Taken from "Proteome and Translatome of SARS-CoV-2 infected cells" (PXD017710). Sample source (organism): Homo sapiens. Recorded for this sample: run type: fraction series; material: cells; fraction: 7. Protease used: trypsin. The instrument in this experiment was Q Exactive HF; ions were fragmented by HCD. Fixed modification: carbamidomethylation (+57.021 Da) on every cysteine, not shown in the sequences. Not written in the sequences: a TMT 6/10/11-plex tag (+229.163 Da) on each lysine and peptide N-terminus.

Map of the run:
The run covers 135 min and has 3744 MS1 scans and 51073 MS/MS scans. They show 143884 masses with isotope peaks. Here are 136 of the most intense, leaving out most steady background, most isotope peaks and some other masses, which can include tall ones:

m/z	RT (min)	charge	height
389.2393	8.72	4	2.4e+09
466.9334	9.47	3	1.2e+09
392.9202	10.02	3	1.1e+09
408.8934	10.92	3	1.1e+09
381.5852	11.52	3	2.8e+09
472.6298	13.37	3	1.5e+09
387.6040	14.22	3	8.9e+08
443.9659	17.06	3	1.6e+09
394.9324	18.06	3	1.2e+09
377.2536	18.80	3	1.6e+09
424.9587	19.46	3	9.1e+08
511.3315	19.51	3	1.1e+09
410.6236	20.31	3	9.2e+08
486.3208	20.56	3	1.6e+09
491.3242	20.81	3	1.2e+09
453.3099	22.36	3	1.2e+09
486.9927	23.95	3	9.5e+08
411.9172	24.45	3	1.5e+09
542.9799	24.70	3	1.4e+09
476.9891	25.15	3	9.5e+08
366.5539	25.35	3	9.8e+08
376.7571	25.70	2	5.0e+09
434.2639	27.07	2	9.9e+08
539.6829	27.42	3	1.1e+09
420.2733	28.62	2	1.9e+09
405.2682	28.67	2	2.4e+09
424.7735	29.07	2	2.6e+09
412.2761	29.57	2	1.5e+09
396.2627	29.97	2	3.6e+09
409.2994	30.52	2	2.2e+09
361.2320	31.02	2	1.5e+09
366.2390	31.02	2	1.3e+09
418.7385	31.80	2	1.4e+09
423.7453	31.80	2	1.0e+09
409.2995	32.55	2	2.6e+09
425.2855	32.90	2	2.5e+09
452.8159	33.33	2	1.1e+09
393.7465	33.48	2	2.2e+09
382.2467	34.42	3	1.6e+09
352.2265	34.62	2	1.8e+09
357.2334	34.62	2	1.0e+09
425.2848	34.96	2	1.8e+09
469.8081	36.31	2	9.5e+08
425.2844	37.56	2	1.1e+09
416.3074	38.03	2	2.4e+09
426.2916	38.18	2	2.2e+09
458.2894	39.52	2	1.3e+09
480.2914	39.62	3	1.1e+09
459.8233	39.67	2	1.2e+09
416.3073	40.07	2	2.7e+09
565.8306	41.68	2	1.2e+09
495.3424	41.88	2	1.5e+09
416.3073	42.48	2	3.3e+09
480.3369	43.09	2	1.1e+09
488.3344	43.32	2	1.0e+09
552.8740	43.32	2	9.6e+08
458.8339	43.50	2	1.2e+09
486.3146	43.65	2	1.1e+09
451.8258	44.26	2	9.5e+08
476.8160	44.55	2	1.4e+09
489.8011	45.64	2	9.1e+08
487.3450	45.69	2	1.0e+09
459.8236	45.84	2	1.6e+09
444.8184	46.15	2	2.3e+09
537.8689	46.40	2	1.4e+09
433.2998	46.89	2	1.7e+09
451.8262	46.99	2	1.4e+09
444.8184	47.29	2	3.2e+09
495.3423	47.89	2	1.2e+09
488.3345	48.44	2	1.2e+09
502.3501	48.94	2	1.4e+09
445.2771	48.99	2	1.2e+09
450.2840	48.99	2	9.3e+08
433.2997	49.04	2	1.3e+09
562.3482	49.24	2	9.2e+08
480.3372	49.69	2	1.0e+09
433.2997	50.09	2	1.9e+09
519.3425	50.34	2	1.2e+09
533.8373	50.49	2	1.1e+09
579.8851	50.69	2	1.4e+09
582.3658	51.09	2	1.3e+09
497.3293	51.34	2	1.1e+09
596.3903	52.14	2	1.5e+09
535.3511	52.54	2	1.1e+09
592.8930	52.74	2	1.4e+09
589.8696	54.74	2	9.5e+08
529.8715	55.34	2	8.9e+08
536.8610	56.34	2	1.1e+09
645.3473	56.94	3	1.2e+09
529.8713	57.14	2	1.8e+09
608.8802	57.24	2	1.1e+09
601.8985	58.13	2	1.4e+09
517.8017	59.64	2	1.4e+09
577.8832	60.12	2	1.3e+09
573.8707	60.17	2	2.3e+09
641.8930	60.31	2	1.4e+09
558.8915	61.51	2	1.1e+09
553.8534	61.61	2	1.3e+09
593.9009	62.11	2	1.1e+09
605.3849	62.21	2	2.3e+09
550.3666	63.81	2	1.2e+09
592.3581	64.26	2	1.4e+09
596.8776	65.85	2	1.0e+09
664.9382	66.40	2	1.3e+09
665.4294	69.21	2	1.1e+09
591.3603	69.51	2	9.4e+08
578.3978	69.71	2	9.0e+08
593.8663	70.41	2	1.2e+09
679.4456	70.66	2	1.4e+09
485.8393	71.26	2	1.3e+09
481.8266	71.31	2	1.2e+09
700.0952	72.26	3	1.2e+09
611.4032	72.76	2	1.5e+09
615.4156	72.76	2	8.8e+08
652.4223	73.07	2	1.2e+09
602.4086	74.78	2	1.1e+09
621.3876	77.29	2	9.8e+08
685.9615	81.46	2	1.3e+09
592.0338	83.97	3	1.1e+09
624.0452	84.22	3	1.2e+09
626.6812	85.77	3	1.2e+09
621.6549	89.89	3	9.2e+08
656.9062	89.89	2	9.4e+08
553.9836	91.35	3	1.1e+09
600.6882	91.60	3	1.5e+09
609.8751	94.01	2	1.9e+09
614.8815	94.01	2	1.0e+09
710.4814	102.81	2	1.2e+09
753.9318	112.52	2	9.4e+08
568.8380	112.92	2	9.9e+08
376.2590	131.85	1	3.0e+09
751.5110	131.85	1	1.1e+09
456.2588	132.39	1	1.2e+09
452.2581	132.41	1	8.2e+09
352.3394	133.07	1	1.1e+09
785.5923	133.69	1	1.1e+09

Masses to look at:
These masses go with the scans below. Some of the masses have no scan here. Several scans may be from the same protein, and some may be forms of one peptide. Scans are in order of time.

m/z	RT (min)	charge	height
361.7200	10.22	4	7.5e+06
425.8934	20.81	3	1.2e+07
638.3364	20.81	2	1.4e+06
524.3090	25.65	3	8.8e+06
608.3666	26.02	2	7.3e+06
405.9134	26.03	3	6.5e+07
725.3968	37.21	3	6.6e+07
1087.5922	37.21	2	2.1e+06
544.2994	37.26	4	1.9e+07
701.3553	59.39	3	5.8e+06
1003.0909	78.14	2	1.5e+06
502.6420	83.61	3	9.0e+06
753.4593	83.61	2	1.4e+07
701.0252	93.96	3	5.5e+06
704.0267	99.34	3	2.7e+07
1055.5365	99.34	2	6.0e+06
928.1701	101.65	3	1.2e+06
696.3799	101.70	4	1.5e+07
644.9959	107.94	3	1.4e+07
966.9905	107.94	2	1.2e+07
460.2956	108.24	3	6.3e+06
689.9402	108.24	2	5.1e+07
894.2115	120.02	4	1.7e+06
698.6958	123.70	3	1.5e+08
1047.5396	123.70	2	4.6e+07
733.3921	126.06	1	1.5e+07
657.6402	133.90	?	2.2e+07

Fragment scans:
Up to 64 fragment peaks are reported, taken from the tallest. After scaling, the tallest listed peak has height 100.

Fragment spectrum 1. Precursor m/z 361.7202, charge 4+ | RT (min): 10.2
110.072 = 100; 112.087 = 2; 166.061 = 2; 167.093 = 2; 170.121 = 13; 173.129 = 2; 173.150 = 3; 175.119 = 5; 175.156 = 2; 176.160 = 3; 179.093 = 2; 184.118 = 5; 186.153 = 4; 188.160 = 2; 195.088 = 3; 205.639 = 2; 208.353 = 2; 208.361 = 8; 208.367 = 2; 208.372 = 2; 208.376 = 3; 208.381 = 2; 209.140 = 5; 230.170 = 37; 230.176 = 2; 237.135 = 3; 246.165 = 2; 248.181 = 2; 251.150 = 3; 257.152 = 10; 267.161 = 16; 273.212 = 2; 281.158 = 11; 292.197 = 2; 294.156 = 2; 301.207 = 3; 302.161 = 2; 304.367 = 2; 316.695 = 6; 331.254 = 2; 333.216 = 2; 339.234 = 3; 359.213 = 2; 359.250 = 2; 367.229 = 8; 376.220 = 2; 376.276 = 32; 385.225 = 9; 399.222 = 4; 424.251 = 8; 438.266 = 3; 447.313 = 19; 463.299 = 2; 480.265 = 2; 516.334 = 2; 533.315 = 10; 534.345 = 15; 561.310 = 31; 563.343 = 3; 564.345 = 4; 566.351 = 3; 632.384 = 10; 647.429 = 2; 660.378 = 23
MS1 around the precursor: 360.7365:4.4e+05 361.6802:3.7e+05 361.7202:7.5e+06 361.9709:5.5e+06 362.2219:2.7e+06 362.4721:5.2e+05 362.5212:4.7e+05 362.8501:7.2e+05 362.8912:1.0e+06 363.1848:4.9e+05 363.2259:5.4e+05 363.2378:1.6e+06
Leading candidate: HGHVHLSAK
Reliability: very high
Peaks accounted for:
- immonium H, 110.07
- cleaved tag, 230.17
- y1+, 376.28
- b3+, 561.31
- b4+, 660.38
- y2+, 447.31
- y3+, 534.35
- b3++, 281.16
- a3+, 533.32
- a4+, 632.38
- b1+, 367.23
- b2+, 424.25
- internal HV-CO, 209.14
- b1++, 184.12
- b5++, 399.22
- internal HV, 237.14
- a1+, 339.23
- internal GH, 195.09
- internal HL, 251.15
- internal GH-CO, 167.09
- y3-H2O+, 516.33
- internal GHV, 294.16
- y1-NH3+, 359.25
- y4+, 647.43

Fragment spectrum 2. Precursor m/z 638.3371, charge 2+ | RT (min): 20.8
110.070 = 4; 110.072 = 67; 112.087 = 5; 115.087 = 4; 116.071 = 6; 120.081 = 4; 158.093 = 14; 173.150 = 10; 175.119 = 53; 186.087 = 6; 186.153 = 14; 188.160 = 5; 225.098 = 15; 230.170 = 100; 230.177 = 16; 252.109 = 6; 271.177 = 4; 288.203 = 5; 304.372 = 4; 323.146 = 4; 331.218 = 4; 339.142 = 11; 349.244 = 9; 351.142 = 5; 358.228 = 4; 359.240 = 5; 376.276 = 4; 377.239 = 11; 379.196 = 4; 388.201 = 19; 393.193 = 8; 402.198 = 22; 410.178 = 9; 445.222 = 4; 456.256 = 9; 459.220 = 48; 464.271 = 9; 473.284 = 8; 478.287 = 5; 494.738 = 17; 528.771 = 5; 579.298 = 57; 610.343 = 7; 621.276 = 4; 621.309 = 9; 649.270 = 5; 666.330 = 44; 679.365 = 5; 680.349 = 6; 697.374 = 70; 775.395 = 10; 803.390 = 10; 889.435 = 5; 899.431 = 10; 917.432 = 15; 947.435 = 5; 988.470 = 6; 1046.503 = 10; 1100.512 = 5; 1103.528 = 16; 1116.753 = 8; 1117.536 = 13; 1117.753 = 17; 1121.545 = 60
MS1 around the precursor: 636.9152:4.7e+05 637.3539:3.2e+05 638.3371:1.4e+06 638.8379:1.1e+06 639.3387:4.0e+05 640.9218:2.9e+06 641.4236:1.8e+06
Leading candidate: FSDSHNALR
Reliability: very high
Peaks accounted for:
- cleaved tag, 230.17
- y6+, 697.37
- immonium H, 110.07
- b3+, 579.30
- y1+, 175.12
- b6++, 459.22
- b4+, 666.33
- b5++, 402.20
- b7++, 494.74
- internal SH, 225.10
- b6+, 917.43
- y1-NH3+, 158.09
- internal SHN, 339.14
- b1+, 377.24
- y8+, 899.43
- a5+, 775.40
- b5+, 803.39
- b2+, 464.27
- a1+, 349.24
- y4-NH3+, 456.26
- internal SHNA, 410.18
- y4+, 473.28
- b5-H2O++, 393.19
- y5+, 610.34
- b7+, 988.47
- y6-NH3+, 680.35
- internal HN, 252.11
- internal NA, 186.09
- y6-H2O+, 679.37
- y3+, 359.24
- a6+, 889.44
- immonium R-NH3, 112.09
- y2+, 288.20
- immonium F, 120.08
- y2-NH3+, 271.18
- internal HNA, 323.15

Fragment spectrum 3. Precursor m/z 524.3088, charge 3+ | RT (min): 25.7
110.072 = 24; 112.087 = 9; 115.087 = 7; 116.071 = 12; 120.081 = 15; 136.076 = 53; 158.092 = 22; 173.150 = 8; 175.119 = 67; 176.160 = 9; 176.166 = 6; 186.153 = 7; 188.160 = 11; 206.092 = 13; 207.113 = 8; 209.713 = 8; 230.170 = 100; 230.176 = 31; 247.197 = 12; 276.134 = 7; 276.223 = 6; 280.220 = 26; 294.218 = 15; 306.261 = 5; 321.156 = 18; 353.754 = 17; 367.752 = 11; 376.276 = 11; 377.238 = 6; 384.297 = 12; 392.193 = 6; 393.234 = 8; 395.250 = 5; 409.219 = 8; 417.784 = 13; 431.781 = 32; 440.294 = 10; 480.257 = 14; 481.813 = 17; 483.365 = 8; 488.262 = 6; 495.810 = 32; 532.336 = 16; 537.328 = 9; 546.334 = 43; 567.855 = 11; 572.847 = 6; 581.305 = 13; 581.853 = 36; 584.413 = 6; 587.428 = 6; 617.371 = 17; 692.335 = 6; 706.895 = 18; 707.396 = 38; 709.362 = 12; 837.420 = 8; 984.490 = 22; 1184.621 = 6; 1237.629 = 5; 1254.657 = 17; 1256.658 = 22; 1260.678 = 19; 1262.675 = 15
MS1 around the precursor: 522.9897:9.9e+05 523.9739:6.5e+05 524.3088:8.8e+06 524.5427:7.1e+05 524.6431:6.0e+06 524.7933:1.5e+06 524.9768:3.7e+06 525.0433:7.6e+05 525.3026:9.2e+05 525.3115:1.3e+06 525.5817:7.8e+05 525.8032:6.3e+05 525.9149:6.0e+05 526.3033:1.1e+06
Leading candidate: KFQQTAAYR
Reliability: very high
Peaks accounted for:
- cleaved tag, 230.17
- y1+, 175.12
- immonium Y, 136.08
- b5++, 546.33
- b6++, 581.85
- b3++, 431.78
- b4++, 495.81
- y8+, 984.49
- y1-NH3+, 158.09
- y2-NH3+, 321.16
- b7++, 617.37
- immonium F, 120.08
- b1++, 294.22
- y4+, 480.26
- y5+, 581.31
- y6+, 709.36
- b2++, 367.75
- b5-H2O++, 537.33
- immonium R-NH3, 112.09
- y3+, 409.22
- y7+, 837.42
- internal FQ, 276.13
- b6-H2O++, 572.85
- b1+, 587.43
- y6-NH3+, 692.34
- y3-NH3+, 392.19

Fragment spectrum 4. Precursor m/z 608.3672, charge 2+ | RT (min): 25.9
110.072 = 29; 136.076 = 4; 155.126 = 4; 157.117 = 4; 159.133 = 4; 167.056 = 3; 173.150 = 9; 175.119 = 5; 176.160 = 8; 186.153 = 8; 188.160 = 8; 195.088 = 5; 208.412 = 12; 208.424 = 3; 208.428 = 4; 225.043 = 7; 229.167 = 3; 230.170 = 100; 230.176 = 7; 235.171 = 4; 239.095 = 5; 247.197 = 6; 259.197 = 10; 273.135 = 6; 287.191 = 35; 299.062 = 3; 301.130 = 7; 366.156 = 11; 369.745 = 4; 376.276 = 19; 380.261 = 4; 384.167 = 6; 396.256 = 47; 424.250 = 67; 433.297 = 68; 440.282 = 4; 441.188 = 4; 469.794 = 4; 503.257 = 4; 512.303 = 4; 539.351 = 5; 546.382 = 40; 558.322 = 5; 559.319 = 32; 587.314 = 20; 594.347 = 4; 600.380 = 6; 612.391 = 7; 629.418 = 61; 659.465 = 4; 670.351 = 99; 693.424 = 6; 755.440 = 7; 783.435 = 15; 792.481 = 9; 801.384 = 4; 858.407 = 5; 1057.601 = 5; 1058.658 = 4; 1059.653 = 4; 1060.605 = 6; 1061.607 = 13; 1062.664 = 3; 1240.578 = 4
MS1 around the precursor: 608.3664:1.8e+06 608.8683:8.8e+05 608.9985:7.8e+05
Leading candidate: GHYT[Dehydrated]IGK
Reliability: high
Peaks accounted for:
- cleaved tag, 230.17
- b4+, 670.35
- y2+, 433.30
- b2+, 424.25
- y4+, 629.42
- a2+, 396.26
- y3+, 546.38
- b1+, 287.19
- a3+, 559.32
- immonium H, 110.07
- b3+, 587.31
- y1+, 376.28
- b5+, 783.44
- internal HYT[Dehydrated]-H2O, 366.16
- a1+, 259.20
- y5+, 792.48
- a5+, 755.44
- internal HY, 301.13
- y4-NH3+, 612.39
- internal HY-CO, 273.14
- internal HYT[Dehydrated], 384.17
- immonium Y, 136.08

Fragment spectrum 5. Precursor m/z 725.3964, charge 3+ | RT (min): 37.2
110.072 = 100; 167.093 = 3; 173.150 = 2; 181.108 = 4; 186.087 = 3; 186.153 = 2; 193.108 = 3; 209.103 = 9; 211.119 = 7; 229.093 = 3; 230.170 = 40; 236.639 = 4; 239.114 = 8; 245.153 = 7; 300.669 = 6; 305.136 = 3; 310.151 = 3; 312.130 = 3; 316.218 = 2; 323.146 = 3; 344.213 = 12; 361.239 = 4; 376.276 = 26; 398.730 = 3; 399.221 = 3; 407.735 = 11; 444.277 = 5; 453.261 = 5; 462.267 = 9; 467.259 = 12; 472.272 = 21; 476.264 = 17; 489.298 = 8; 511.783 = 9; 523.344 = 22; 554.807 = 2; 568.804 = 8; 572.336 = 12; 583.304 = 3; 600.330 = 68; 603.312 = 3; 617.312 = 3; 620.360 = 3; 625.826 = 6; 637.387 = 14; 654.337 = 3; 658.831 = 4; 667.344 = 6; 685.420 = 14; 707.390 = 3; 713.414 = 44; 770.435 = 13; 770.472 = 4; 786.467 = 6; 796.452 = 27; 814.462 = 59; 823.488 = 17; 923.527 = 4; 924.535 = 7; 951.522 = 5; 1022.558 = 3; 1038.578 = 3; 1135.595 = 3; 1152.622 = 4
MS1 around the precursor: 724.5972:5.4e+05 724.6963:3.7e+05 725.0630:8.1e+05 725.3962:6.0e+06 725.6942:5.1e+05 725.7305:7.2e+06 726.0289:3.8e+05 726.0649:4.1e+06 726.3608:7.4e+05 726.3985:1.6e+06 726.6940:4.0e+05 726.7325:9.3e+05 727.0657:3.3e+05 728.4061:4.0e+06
Leading candidate: NQQITHANNTVSNFK
Reliability: very high
Peaks accounted for:
- immonium H, 110.07
- b3+, 600.33
- b5+, 814.46
- b4+, 713.41
- cleaved tag, 230.17
- b5-H2O+, 796.45
- y1+, 376.28
- y2+, 523.34
- b2+, 472.27
- b6++, 476.26
- y5+, 823.49
- y3+, 637.39
- a4+, 685.42
- a3+, 572.34
- b1+, 344.21
- b6-H2O++, 467.26
- internal HA, 209.10
- b7++, 511.78
- b8++, 568.80
- internal TH, 239.11
- y6+, 924.54
- internal TH-CO, 211.12
- b10-H2O++, 667.34
- a5+, 786.47
- b9++, 625.83
- b6+, 951.52
- a2+, 444.28
- internal HA-CO, 181.11
- a6+, 923.53
- y8+, 1152.62
- internal THA, 310.15
- y7+, 1038.58
- internal HAN, 323.15
- internal NN, 229.09
- y3-NH3+, 620.36
- y4-NH3+, 707.39
- internal AN, 186.09
- y8-NH3+, 1135.60
- b9-NH3++, 617.31
- b3-NH3+, 583.30
- b7+, 1022.56
- a1+, 316.22

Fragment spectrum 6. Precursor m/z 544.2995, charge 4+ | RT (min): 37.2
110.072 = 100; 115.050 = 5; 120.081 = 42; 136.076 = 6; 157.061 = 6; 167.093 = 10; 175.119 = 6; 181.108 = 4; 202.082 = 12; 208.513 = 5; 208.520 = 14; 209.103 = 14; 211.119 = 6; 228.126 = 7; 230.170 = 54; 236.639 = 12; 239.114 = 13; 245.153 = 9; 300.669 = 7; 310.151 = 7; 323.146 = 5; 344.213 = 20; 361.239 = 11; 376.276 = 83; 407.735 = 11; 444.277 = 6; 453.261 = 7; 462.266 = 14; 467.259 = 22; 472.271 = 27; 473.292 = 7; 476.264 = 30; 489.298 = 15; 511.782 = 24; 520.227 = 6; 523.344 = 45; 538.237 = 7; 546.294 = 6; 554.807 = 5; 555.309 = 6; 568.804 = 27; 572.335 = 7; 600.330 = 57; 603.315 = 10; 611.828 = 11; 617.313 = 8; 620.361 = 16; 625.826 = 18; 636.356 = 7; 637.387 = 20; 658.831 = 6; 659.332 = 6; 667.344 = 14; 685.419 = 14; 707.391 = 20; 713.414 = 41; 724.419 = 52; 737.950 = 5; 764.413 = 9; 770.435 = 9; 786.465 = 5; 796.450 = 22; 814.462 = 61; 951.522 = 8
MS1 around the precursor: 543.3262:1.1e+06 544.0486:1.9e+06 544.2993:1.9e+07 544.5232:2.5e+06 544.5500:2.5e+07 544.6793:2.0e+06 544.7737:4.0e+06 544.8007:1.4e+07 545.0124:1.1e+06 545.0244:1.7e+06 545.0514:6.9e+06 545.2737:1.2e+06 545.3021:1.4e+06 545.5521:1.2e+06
The same neutral mass as scan 5, in a different charge state and at about the same time. Recurring here: scan 5's b6+, b6++, b7++, b8++, b9++, y1+, y2+ and y3+.
Leading candidate: NQQITHANNTVSNFK
Reliability: very high
Peaks accounted for:
- immonium H, 110.07
- y1+, 376.28
- b5+, 814.46
- b3+, 600.33
- cleaved tag, 230.17
- y4+, 724.42
- y2+, 523.34
- immonium F, 120.08
- b4+, 713.41
- b6++, 476.26
- b2+, 472.27
- b8++, 568.80
- b7++, 511.78
- b5-H2O+, 796.45
- b6-H2O++, 467.26
- b1+, 344.21
- y4-NH3+, 707.39
- y3+, 637.39
- b9++, 625.83
- y3-NH3+, 620.36
- b10-H2O++, 667.34
- a4+, 685.42
- internal HA, 209.10
- internal TH, 239.11
- internal SN, 202.08
- b9-NH3++, 617.31
- b6+, 951.52
- a3+, 572.34
- internal THA, 310.15
- a2+, 444.28
- internal TH-CO, 211.12
- internal HAN, 323.15
- a5+, 786.47
- internal HA-CO, 181.11

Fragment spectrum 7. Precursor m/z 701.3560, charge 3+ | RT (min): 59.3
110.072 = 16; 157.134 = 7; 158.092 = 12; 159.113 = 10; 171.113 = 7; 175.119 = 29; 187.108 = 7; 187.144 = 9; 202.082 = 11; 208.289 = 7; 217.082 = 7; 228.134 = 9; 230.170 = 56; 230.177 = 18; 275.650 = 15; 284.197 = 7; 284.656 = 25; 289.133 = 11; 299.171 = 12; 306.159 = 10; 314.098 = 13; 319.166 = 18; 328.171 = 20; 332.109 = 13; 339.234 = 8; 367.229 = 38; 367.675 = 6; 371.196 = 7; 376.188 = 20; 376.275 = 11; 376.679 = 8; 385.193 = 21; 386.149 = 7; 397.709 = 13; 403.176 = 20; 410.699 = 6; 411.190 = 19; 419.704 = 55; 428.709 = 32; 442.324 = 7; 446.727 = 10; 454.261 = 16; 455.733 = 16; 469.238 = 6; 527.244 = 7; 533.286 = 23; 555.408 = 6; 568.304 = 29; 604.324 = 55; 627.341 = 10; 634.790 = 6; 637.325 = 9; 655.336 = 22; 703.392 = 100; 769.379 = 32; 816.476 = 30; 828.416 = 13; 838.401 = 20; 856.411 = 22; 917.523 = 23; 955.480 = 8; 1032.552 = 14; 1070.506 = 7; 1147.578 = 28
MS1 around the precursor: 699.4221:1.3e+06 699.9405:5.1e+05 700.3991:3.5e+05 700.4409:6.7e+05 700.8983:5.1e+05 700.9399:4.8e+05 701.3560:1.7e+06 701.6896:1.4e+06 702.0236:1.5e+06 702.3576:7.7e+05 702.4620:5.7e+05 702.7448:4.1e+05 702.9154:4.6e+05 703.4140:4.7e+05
Leading candidate: HSNSNSVDDTIVALNMR
Reliability: very high
Peaks accounted for:
- y6+, 703.39
- cleaved tag, 230.17
- y5+, 604.32
- b6-H2O++, 419.70
- b1+, 367.23
- b5+, 769.38
- b6++, 428.71
- y7+, 816.48
- b3+, 568.30
- y1+, 175.12
- y10+, 1147.58
- b3++, 284.66
- y8+, 917.52
- y4+, 533.29
- b4+, 655.34
- b6+, 856.41
- b5++, 385.19
- b5-H2O++, 376.19
- b6-H2O+, 838.40
- b4++, 328.17
- y3-NH3+, 403.18
- b4-H2O++, 319.17
- b2+, 454.26
- immonium H, 110.07
- b3-H2O++, 275.65
- y9+, 1032.55
- internal DDT, 332.11
- a6+, 828.42
- internal DDT-H2O, 314.10
- y1-NH3+, 158.09
- internal ALN, 299.17
- internal SN, 202.08
- y2-NH3+, 289.13
- y2+, 306.16
- internal SV-CO, 159.11
- a4+, 627.34
- internal LN, 228.13
- b4-H2O+, 637.33
- b7+, 955.48
- b5-NH3++, 376.68
- a1+, 339.23
- b8+, 1070.51
- internal DT, 217.08
- internal SV, 187.11
- internal IVA, 284.20
- b8-NH3++, 527.24
- internal VA, 171.11
- b7-H2O++, 469.24
- b10-H2O++, 634.79

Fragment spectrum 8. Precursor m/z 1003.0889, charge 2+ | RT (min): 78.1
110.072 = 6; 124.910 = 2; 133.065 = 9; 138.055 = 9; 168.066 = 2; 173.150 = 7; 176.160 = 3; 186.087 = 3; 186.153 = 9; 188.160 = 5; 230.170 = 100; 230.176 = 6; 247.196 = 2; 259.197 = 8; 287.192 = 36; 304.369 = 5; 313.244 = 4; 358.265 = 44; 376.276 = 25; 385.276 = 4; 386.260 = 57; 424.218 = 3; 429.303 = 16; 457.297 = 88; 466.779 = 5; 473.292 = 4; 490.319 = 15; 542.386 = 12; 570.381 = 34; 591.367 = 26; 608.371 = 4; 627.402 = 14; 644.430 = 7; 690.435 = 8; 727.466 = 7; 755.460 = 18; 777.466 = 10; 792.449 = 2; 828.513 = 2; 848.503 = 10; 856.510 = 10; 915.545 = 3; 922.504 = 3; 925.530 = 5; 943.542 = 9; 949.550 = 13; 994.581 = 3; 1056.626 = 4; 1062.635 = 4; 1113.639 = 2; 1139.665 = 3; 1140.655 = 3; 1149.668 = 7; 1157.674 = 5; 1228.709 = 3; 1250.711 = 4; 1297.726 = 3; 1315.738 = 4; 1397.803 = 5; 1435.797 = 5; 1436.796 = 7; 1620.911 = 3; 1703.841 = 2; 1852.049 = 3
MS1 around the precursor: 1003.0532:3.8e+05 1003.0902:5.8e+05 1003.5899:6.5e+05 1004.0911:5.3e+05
Leading candidate: GVAIGQTSLTASVTNK
Reliability: very high
Peaks accounted for:
- cleaved tag, 230.17
- b3+, 457.30
- b2+, 386.26
- a2+, 358.27
- b1+, 287.19
- b4+, 570.38
- y3+, 591.37
- y1+, 376.28
- b6+, 755.46
- a3+, 429.30
- y2+, 490.32
- b5+, 627.40
- y7+, 949.55
- a4+, 542.39
- y6+, 848.50
- y5+, 777.47
- b7+, 856.51
- b8+, 943.54
- y4+, 690.44
- a1+, 259.20
- a6+, 727.47
- y9+, 1149.67
- y12+ isotope, 1436.80
- y12+, 1435.80
- b10+, 1157.67
- b8-H2O+, 925.53
- y10+, 1250.71
- b9+, 1056.63
- b12+, 1315.74
- y8+, 1062.64
- y2-NH3+, 473.29
- a8+, 915.55
- b10-H2O+, 1139.67
- p-NH3++, 994.58
- b11+, 1228.71
- internal GQ, 186.09
- b10-NH3+, 1140.66
- b12-H2O+, 1297.73
- a7+, 828.51

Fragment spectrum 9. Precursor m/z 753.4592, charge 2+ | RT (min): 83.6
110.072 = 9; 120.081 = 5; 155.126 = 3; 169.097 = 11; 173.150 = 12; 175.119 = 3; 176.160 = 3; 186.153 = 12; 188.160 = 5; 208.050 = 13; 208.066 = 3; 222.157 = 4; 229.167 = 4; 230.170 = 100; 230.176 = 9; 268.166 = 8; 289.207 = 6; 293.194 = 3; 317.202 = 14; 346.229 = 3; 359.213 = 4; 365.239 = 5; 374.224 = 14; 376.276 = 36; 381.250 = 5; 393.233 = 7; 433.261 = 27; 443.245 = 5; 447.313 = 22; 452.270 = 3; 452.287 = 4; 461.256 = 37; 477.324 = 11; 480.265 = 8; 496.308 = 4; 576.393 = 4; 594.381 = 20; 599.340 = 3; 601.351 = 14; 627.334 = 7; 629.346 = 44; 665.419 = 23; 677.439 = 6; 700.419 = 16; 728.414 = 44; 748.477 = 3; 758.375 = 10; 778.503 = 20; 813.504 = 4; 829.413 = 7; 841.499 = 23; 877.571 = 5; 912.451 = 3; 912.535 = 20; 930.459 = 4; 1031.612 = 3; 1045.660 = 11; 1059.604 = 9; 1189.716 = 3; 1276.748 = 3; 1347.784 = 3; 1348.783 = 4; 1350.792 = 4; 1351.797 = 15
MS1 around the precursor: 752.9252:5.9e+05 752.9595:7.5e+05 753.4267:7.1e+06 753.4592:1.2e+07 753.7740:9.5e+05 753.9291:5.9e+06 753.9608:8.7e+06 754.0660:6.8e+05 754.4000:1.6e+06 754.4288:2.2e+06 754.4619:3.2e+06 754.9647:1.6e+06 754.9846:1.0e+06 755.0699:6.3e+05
Leading candidate: SGSPAVLAFAK
Reliability: very high
Peaks accounted for:
- cleaved tag, 230.17
- b6+, 728.41
- b5+, 629.35
- b3+, 461.26
- y1+, 376.28
- a3+, 433.26
- y4+, 665.42
- b7+, 841.50
- y2+, 447.31
- y5+, 778.50
- b8+, 912.54
- y3+, 594.38
- a6+, 700.42
- b1+, 317.20
- b2+, 374.22
- a5+, 601.35
- internal PA, 169.10
- y8+, 1045.66
- b9+, 1059.60
- internal PAV, 268.17
- a1+, 289.21
- b3-H2O+, 443.25
- immonium F, 120.08
- y6+, 877.57
- internal PAVL, 381.25
- a7+, 813.50
- internal PAVLA, 452.29
- a9+, 1031.61
- y10+, 1189.72
- a2+, 346.23
Looks chimeric with: YSFMATVTK, 2+, precursor 753.43. Ions: y2+ 477.32, b2+ 480.27, y3+ 576.39, b3+ 627.33, y4+ 677.44, y5+ 748.48, b4+ 758.38, b5+ 829.41, b6+ 930.46

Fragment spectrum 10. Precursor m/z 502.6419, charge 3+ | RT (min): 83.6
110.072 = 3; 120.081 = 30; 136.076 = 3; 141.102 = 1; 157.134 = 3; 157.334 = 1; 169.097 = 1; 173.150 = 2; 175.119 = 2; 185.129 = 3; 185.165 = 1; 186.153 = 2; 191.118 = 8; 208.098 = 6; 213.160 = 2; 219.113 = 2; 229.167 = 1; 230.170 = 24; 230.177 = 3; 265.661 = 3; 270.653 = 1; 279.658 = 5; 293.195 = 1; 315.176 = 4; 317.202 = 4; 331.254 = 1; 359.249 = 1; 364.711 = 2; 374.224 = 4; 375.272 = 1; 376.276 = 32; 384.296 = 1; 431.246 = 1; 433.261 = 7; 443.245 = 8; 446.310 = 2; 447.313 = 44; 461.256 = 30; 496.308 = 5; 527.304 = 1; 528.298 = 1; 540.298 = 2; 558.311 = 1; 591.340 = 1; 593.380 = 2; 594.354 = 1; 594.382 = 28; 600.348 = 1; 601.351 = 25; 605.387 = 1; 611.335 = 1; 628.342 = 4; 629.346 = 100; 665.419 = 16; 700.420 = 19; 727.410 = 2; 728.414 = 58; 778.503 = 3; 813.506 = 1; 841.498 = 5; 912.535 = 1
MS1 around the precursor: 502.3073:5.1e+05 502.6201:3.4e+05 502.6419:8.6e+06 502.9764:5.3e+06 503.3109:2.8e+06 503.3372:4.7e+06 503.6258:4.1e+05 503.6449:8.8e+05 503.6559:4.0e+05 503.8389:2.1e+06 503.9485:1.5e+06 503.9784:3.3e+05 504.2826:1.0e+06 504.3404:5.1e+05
The same neutral mass as scan 9, in a different charge state and at about the same time. Shared peaks include that scan's b6+, b7+, b8+, y1+, y2+, y3+, y4+ and y5+.
Leading candidate: SGSPAVLAFAK
Reliability: very high
Peaks accounted for:
- b5+, 629.35
- b6+, 728.41
- y2+, 447.31
- y1+, 376.28
- immonium F, 120.08
- b3+, 461.26
- y3+, 594.38
- a5+, 601.35
- cleaved tag, 230.17
- a6+, 700.42
- y4+, 665.42
- internal AF-CO, 191.12
- b3-H2O+, 443.25
- a3+, 433.26
- b7+, 841.50
- b1+, 317.20
- b2+, 374.22
- y5+, 778.50
- internal LA-CO, 157.13
- internal LA, 185.13
- internal AF, 219.11
- b4-H2O+, 540.30
- internal VL, 213.16
- internal PA, 169.10
- b8+, 912.54
- internal VL-CO, 185.17
- internal PA-CO, 141.10
- a7+, 813.51
- b5-H2O+, 611.34
- b4+, 558.31
- y1-NH3+, 359.25

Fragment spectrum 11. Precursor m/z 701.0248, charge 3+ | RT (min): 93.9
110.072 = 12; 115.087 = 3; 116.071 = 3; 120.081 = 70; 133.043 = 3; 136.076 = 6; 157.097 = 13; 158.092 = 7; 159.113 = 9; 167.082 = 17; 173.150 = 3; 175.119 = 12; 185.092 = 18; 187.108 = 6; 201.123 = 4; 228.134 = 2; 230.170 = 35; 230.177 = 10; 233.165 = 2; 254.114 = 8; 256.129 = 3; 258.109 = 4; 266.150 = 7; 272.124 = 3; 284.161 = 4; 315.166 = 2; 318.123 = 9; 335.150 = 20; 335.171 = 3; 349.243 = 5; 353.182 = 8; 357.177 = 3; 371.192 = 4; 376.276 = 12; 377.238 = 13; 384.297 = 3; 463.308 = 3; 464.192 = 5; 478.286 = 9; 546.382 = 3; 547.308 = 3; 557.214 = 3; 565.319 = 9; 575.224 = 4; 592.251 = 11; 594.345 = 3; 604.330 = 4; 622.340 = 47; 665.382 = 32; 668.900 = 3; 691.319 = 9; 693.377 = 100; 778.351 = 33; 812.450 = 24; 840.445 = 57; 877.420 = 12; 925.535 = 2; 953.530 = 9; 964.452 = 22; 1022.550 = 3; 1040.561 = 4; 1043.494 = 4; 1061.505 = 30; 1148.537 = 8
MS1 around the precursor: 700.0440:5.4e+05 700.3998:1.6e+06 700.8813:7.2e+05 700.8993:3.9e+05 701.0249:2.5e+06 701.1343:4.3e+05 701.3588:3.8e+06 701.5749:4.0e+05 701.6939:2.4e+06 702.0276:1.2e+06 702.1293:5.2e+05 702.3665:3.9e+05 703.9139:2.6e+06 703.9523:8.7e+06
Leading candidate: FTSGAFLSPSVSVQECR
Reliability: very high
Peaks accounted for:
- b5+, 693.38
- immonium F, 120.08
- b6+, 840.45
- b4+, 622.34
- cleaved tag, 230.17
- y6+, 778.35
- a5+, 665.38
- y9+, 1061.51
- a6+, 812.45
- y8+, 964.45
- y2+, 335.15
- internal SP, 185.09
- internal SP-H2O, 167.08
- b1+, 377.24
- internal SP-CO, 157.10
- y1+, 175.12
- y7+, 877.42
- y4+, 592.25
- b2+, 478.29
- y5+, 691.32
- y2-NH3+, 318.12
- b7+, 953.53
- b3+, 565.32
- internal SV-CO, 159.11
- y10+, 1148.54
- internal SPS-H2O, 254.11
- y1-NH3+, 158.09
- internal PSV-H2O, 266.15
- internal SV, 187.11
- a1+, 349.24
- y3+, 464.19
- y4-NH3+, 575.22
- internal QE, 258.11
- b4-H2O+, 604.33
- internal LS, 201.12
- b8+, 1040.56
- internal SPSV, 371.19
- internal PSV, 284.16
- y9-H2O+, 1043.49
- internal VQE, 357.18
- internal SPS, 272.12
- immonium C(cam), 133.04
- b8-H2O+, 1022.55
- b3-H2O+, 547.31
- a4+, 594.35
- a7+, 925.54
- internal SVQ, 315.17
- internal VQ, 228.13

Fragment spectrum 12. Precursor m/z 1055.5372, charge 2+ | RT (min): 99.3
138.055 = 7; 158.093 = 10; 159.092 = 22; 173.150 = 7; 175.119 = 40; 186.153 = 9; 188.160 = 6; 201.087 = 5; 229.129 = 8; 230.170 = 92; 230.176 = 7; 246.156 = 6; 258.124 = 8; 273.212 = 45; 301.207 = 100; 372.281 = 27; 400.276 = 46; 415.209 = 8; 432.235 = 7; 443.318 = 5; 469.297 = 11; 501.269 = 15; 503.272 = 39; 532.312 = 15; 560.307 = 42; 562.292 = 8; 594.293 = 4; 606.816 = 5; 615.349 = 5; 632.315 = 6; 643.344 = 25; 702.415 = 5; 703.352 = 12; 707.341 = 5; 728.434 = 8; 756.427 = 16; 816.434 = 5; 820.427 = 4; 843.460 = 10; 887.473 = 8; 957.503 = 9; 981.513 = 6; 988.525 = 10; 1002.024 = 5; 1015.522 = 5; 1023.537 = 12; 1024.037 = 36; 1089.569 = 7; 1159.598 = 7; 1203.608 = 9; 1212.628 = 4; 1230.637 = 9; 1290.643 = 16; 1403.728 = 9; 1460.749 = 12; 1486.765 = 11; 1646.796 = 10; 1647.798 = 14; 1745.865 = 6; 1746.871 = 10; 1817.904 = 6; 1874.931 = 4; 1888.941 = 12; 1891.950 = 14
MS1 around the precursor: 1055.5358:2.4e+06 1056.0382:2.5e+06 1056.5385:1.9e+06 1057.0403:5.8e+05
Leading candidate: AVCM[Oxidation]LSNTTAIAEAWAR
Reliability: very high
Peaks accounted for:
- b1+, 301.21
- cleaved tag, 230.17
- b2+, 400.28
- a1+, 273.21
- b3+, 560.31
- y1+, 175.12
- y4+, 503.27
- a2+, 372.28
- b4-CH4SO+, 643.34
- immonium W, 159.09
- b5-CH4SO+, 756.43
- y12+, 1290.64
- a3+, 532.31
- y15-CH4SO+ isotope, 1647.80
- y6+, 703.35
- p-CH4SO++, 1023.54
- b12-H2O+, 1460.75
- y14-CH4SO+, 1486.77
- b6-CH4SO+, 843.46
- y15-CH4SO+, 1646.80
- y16-CH4SO+ isotope, 1746.87
- y1-NH3+, 158.09
- y9+, 988.53
- y11+, 1203.61
- b10-CH4SO+, 1230.64
- y13+, 1403.73
- b7-CH4SO+, 957.50
- y3-NH3+, 415.21
- y2-NH3+, 229.13
- internal AW, 258.12
- y8+, 887.47
- y3+, 432.24
- y10+, 1089.57
- b9-CH4SO+, 1159.60
- y2+, 246.16
- y16-CH4SO+, 1745.87
- y5+, 632.32
- y7+, 816.43
- internal AE, 201.09
- b4+, 707.34
- b5+, 820.43

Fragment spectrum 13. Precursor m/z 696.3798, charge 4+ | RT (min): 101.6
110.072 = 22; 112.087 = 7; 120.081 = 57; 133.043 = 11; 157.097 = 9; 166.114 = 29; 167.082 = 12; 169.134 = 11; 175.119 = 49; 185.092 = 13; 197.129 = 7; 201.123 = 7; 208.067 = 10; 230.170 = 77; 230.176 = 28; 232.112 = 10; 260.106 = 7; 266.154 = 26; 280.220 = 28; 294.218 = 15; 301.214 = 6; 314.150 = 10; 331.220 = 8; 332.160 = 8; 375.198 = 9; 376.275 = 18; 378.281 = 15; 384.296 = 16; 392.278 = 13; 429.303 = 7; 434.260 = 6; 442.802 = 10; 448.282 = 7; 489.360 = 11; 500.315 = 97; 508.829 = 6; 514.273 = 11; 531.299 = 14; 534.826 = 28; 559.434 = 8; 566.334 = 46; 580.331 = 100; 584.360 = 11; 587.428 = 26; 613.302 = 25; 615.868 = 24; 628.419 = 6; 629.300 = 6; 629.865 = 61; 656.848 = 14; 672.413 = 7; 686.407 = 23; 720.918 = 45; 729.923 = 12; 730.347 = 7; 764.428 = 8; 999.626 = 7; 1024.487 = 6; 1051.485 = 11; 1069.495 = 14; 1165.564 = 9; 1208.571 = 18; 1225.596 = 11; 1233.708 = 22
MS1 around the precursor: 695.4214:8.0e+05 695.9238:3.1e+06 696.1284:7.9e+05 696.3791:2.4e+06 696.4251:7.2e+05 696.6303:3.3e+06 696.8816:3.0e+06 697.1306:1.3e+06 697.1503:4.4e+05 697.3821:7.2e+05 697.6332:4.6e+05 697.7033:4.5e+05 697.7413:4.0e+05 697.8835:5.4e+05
Leading candidate: KPVTDCVISVPSFFTDAERR
Reliability: very high
Peaks accounted for:
- b6++, 580.33
- b5++, 500.32
- cleaved tag, 230.17
- b7++, 629.87
- immonium F, 120.08
- y1+, 175.12
- b9-H2O++, 720.92
- y2++, 166.11
- b1+, 587.43
- y4++, 266.15
- y10++, 613.30
- b8++, 686.41
- y10-NH3+, 1208.57
- b1++, 294.22
- y4+, 531.30
- internal PS, 185.09
- b3++, 392.28
- internal PS-H2O, 167.08
- b9++, 729.92
- y10+, 1225.60
- immonium C(cam), 133.04
- y4-NH3+, 514.27
- internal PV-CO, 169.13
- internal CV-CO, 232.11
- b4++, 442.80
- internal PSF-H2O, 314.15
- internal PS-CO, 157.10
- y2+, 331.22
- internal PSF, 332.16
- a1+, 559.43
- internal VT, 201.12
- immonium R-NH3, 112.09
- y6-NH3+, 730.35
- internal PV, 197.13
- b5+, 999.63
- internal CV, 260.11
- y8-NH3+, 1024.49
- y5-NH3+, 629.30

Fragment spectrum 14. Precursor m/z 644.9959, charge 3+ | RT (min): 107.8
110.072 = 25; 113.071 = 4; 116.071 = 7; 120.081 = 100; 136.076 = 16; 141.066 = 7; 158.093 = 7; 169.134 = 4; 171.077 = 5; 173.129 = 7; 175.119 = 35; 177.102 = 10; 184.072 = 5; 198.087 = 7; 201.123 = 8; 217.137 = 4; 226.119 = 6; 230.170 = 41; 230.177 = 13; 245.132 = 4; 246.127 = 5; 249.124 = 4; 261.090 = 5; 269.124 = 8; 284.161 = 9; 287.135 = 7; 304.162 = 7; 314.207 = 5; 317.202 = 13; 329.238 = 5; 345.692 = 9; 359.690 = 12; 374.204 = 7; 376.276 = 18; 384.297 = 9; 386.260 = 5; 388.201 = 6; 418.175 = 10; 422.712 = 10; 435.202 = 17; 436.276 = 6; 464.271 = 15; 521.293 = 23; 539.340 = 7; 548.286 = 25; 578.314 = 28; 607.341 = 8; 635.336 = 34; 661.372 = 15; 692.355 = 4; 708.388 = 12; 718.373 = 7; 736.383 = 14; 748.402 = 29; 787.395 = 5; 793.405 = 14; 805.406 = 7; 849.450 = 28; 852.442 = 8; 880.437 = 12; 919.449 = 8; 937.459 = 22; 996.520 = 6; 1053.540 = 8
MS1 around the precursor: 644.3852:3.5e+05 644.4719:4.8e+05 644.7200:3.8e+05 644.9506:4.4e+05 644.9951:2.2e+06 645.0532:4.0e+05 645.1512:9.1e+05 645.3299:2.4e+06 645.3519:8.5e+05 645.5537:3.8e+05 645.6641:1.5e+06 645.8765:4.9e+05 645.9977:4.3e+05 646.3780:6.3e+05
Leading candidate: SFGGGTGSGFTSLLMER
Reliability: very high
Peaks accounted for:
- immonium F, 120.08
- cleaved tag, 230.17
- y1+, 175.12
- b5+, 635.34
- y6+, 748.40
- b4+, 578.31
- y7+, 849.45
- y4+, 548.29
- b3+, 521.29
- b9+, 937.46
- y3+, 435.20
- b2+, 464.27
- y5+, 661.37
- b6+, 736.38
- b7+, 793.41
- b1+, 317.20
- b8+, 880.44
- a6+, 708.39
- y3-NH3+, 418.18
- internal SL, 201.12
- a8+, 852.44
- a5+, 607.34
- b9-H2O+, 919.45
- y9+, 1053.54
- y1-NH3+, 158.09
- y2-NH3+, 287.14
- y2+, 304.16
- b6-H2O+, 718.37
- internal SL-CO, 173.13
- a2+, 436.28
- y8+, 996.52
- internal ME, 261.09
- internal SLL, 314.21
- internal FT, 249.12
- internal LM, 245.13
- internal LM-CO, 217.14

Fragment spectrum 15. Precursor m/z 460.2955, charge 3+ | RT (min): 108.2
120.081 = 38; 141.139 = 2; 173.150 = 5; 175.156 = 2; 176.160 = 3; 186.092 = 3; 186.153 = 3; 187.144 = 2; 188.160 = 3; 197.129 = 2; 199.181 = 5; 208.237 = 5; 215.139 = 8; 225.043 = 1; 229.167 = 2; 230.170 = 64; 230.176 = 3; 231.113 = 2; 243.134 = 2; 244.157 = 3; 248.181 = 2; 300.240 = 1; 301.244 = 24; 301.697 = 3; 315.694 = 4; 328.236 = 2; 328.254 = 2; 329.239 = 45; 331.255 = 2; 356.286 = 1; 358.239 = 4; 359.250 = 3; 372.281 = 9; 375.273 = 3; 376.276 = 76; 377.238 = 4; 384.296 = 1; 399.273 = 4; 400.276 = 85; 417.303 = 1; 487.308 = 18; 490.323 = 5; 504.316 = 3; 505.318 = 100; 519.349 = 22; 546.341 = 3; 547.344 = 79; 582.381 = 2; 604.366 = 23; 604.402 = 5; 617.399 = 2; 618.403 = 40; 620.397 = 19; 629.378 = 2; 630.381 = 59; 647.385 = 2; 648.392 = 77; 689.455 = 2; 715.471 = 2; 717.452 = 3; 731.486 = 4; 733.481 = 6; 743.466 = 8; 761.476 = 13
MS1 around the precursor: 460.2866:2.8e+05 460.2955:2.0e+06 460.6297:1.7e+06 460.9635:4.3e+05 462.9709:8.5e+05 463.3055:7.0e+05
Leading candidate: VAFTLLEK
Reliability: very high
Peaks accounted for:
- y2+, 505.32
- b2+, 400.28
- b3+, 547.34
- b4+, 648.39
- y1+, 376.28
- cleaved tag, 230.17
- b4-H2O+, 630.38
- b1+, 329.24
- y3+, 618.40
- immonium F, 120.08
- a1+, 301.24
- a3+, 519.35
- a4+, 620.40
- y2-H2O+, 487.31
- b5+, 761.48
- a2+, 372.28
- internal TL, 215.14
- b5-H2O+, 743.47
- a5+, 733.48
- y4+, 731.49
- y2-H2O++, 244.16
- y1-NH3+, 359.25
- internal TL-CO, 187.14
- internal LE, 243.13
- internal TL-H2O, 197.13

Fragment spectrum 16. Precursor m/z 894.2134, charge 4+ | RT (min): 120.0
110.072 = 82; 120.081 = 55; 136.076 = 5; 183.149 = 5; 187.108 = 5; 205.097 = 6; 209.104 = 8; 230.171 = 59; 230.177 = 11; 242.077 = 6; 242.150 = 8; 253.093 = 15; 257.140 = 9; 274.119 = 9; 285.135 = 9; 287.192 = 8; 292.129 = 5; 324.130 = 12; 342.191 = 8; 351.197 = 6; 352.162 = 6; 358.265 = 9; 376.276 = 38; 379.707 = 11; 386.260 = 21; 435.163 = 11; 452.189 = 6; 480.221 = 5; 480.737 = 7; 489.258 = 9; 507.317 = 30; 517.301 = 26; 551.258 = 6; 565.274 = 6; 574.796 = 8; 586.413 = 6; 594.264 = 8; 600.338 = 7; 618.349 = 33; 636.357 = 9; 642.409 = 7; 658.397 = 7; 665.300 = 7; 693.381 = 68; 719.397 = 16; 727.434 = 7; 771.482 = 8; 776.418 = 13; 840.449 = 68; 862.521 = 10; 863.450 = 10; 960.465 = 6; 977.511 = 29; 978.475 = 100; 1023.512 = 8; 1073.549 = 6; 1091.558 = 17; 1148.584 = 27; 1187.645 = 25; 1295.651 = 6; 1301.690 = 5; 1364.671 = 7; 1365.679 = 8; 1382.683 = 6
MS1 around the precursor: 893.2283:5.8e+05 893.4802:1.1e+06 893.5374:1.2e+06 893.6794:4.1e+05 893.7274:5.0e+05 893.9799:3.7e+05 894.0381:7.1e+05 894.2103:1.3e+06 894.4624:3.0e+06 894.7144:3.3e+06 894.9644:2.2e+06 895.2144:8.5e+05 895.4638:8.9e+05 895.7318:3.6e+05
Leading candidate: GVMTTGSDIGFSVIQAHDVQNPLHFGEMK
Reliability: very high
Peaks accounted for:
- b8+, 978.48
- immonium H, 110.07
- y5+, 840.45
- y4+, 693.38
- cleaved tag, 230.17
- immonium F, 120.08
- y1+, 376.28
- b4+, 618.35
- y2+, 507.32
- y6+, 977.51
- b10+, 1148.58
- b3+, 517.30
- y8+, 1187.65
- b2+, 386.26
- b9+, 1091.56
- b5+, 719.40
- internal HD, 253.09
- b6+, 776.42
- internal AHD, 324.13
- b7+, 863.45
- internal HF-CO, 257.14
- a2+, 358.27
- y6++, 489.26
- y3+, 636.36
- internal HF, 285.14
- internal GFS-H2O, 274.12
- b18++, 1023.51
- b1+, 287.19
- internal AH, 209.10
- internal IQ, 242.15
- b12-H2O+ isotope, 1365.68
- b12-H2O+, 1364.67
- b4-H2O+, 600.34
- b9-H2O+, 1073.55
- b11+, 1295.65
- internal GF, 205.10
- internal HDV, 352.16
- b12+, 1382.68
- internal QAHD, 452.19
- b8-H2O+, 960.47
- y9+, 1301.69
- internal HDVQ, 480.22
- internal SV, 187.11
- internal GFS, 292.13

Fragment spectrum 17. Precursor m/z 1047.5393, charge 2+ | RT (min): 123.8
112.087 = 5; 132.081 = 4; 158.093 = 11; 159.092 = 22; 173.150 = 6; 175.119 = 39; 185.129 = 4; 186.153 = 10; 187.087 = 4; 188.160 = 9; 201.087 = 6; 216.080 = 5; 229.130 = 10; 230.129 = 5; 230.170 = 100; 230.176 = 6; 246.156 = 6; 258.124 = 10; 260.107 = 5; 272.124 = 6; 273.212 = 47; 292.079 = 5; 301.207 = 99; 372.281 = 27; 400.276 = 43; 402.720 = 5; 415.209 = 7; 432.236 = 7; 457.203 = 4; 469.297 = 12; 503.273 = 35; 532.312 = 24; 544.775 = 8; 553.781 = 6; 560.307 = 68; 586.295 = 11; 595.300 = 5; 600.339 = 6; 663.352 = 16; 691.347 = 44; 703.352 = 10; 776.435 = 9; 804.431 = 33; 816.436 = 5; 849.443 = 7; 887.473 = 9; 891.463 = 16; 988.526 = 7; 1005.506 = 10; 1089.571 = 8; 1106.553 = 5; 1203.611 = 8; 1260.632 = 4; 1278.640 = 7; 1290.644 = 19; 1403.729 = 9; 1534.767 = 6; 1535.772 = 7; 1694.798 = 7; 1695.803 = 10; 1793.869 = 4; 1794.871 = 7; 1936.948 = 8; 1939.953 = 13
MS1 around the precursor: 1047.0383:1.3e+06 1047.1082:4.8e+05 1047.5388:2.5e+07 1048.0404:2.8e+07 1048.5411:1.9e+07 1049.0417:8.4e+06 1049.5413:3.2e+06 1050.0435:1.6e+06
Compared with scan 12, this peptide measures about 16.00 Da lighter. The peaks in common include scan 12's y6+, y7+, y8+, y9+, y10+, y11+, y12+ and y13+. Shifted by that mass: that scan's b4+ to 691.35, b5+ to 804.43.
Leading candidate: AVCMLSNTTAIAEAWAR
Reliability: very high
Peaks accounted for:
- cleaved tag, 230.17
- b1+, 301.21
- b3+, 560.31
- a1+, 273.21
- b4+, 691.35
- b2+, 400.28
- y1+, 175.12
- y4+, 503.27
- b5+, 804.43
- a2+, 372.28
- a3+, 532.31
- immonium W, 159.09
- y12+, 1290.64
- b6+, 891.46
- a4+, 663.35
- y1-NH3+, 158.09
- y2-NH3+, 229.13
- b7+, 1005.51
- y15+ isotope, 1695.80
- y6+, 703.35
- internal AW, 258.12
- y8+, 887.47
- y13+, 1403.73
- a5+, 776.44
- y10+, 1089.57
- y11+, 1203.61
- b10+, 1278.64
- y15+, 1694.80
- y14+ isotope, 1535.77
- y9+, 988.53
- y3-NH3+, 415.21
- y3+, 432.24
- y16+ isotope, 1794.87
- internal AE, 201.09
- y2+, 246.16
- y14+, 1534.77
- internal AEA, 272.12
- y7+, 816.44
- internal AW-CO, 230.13
- internal VC, 260.11
- immonium R-NH3, 112.09
- internal CM, 292.08
- b8+, 1106.55
- internal AI, 185.13
- y16+, 1793.87
- b10-H2O+, 1260.63

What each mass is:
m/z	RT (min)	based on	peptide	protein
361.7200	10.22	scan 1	HGHVHLSAK	NUP210
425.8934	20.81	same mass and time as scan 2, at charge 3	FSDSHNALR	NUP210
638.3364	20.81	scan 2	FSDSHNALR	NUP210
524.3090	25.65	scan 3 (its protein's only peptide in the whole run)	KFQQTAAYR	LZTFL1 (rests on one peptide)
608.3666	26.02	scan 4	GHYT[Dehydrated]IGK	TUBA1B (or a close relative)
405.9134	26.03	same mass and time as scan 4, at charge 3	GHYT[Dehydrated]IGK	TUBA1B (or a close relative)
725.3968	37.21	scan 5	NQQITHANNTVSNFK	HSPH1
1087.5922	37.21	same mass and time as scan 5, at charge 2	NQQITHANNTVSNFK	HSPH1
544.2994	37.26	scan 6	NQQITHANNTVSNFK	HSPH1
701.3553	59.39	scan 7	HSNSNSVDDTIVALNMR	NUP98
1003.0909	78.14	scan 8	GVAIGQTSLTASVTNK	NUP210
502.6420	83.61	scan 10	SGSPAVLAFAK	NUP210
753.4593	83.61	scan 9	SGSPAVLAFAK	NUP210
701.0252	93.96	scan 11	FTSGAFLSPSVSVQECR	NUP98
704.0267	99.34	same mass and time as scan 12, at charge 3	AVCM[Oxidation]LSNTTAIAEAWAR	TUBA1B (or a close relative)
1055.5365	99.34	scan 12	AVCM[Oxidation]LSNTTAIAEAWAR	TUBA1B (or a close relative)
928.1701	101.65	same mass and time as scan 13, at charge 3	KPVTDCVISVPSFFTDAERR	HSPH1
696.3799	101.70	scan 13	KPVTDCVISVPSFFTDAERR	HSPH1
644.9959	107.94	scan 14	SFGGGTGSGFTSLLMER	TUBA1B (or a close relative)
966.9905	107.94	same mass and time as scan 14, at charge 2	SFGGGTGSGFTSLLMER	TUBA1B (or a close relative)
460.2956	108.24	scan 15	VAFTLLEK	YKT6
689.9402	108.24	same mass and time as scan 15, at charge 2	VAFTLLEK	YKT6
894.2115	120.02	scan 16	GVMTTGSDIGFSVIQAHDVQNPLHFGEMK	NUP210
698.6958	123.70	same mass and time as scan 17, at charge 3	AVCMLSNTTAIAEAWAR	TUBA1B (or a close relative)
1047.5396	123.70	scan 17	AVCMLSNTTAIAEAWAR	TUBA1B (or a close relative)
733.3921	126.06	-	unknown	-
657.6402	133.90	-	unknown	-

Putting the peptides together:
- Scans 1, 2, 8, 9, 10 and 16: 5 peptides of Nuclear pore membrane glycoprotein 210 (NUP210, Q8TEM1). These scans cover residues 170-178, 501-529, 626-634, 1048-1063 and 1725-1735 of its 1887 residues.
- Scans 4, 12, 14 and 17: 3 peptides of Tubulin alpha-1B chain (TUBA1B, P68363). These scans cover residues 106-112, 140-156 and 374-390 of its 451 residues. Each could also come from a close relative.
- Scans 5, 6 and 13: 2 peptides of Heat shock protein 105 kDa (HSPH1, Q92598). These scans cover residues 54-68 and 135-154 of its 858 residues.
- Scans 7 and 11: 2 peptides of Nuclear pore complex protein Nup98-Nup96 (NUP98, P52948). These scans cover residues 678-694 and 1053-1069 of its 1817 residues.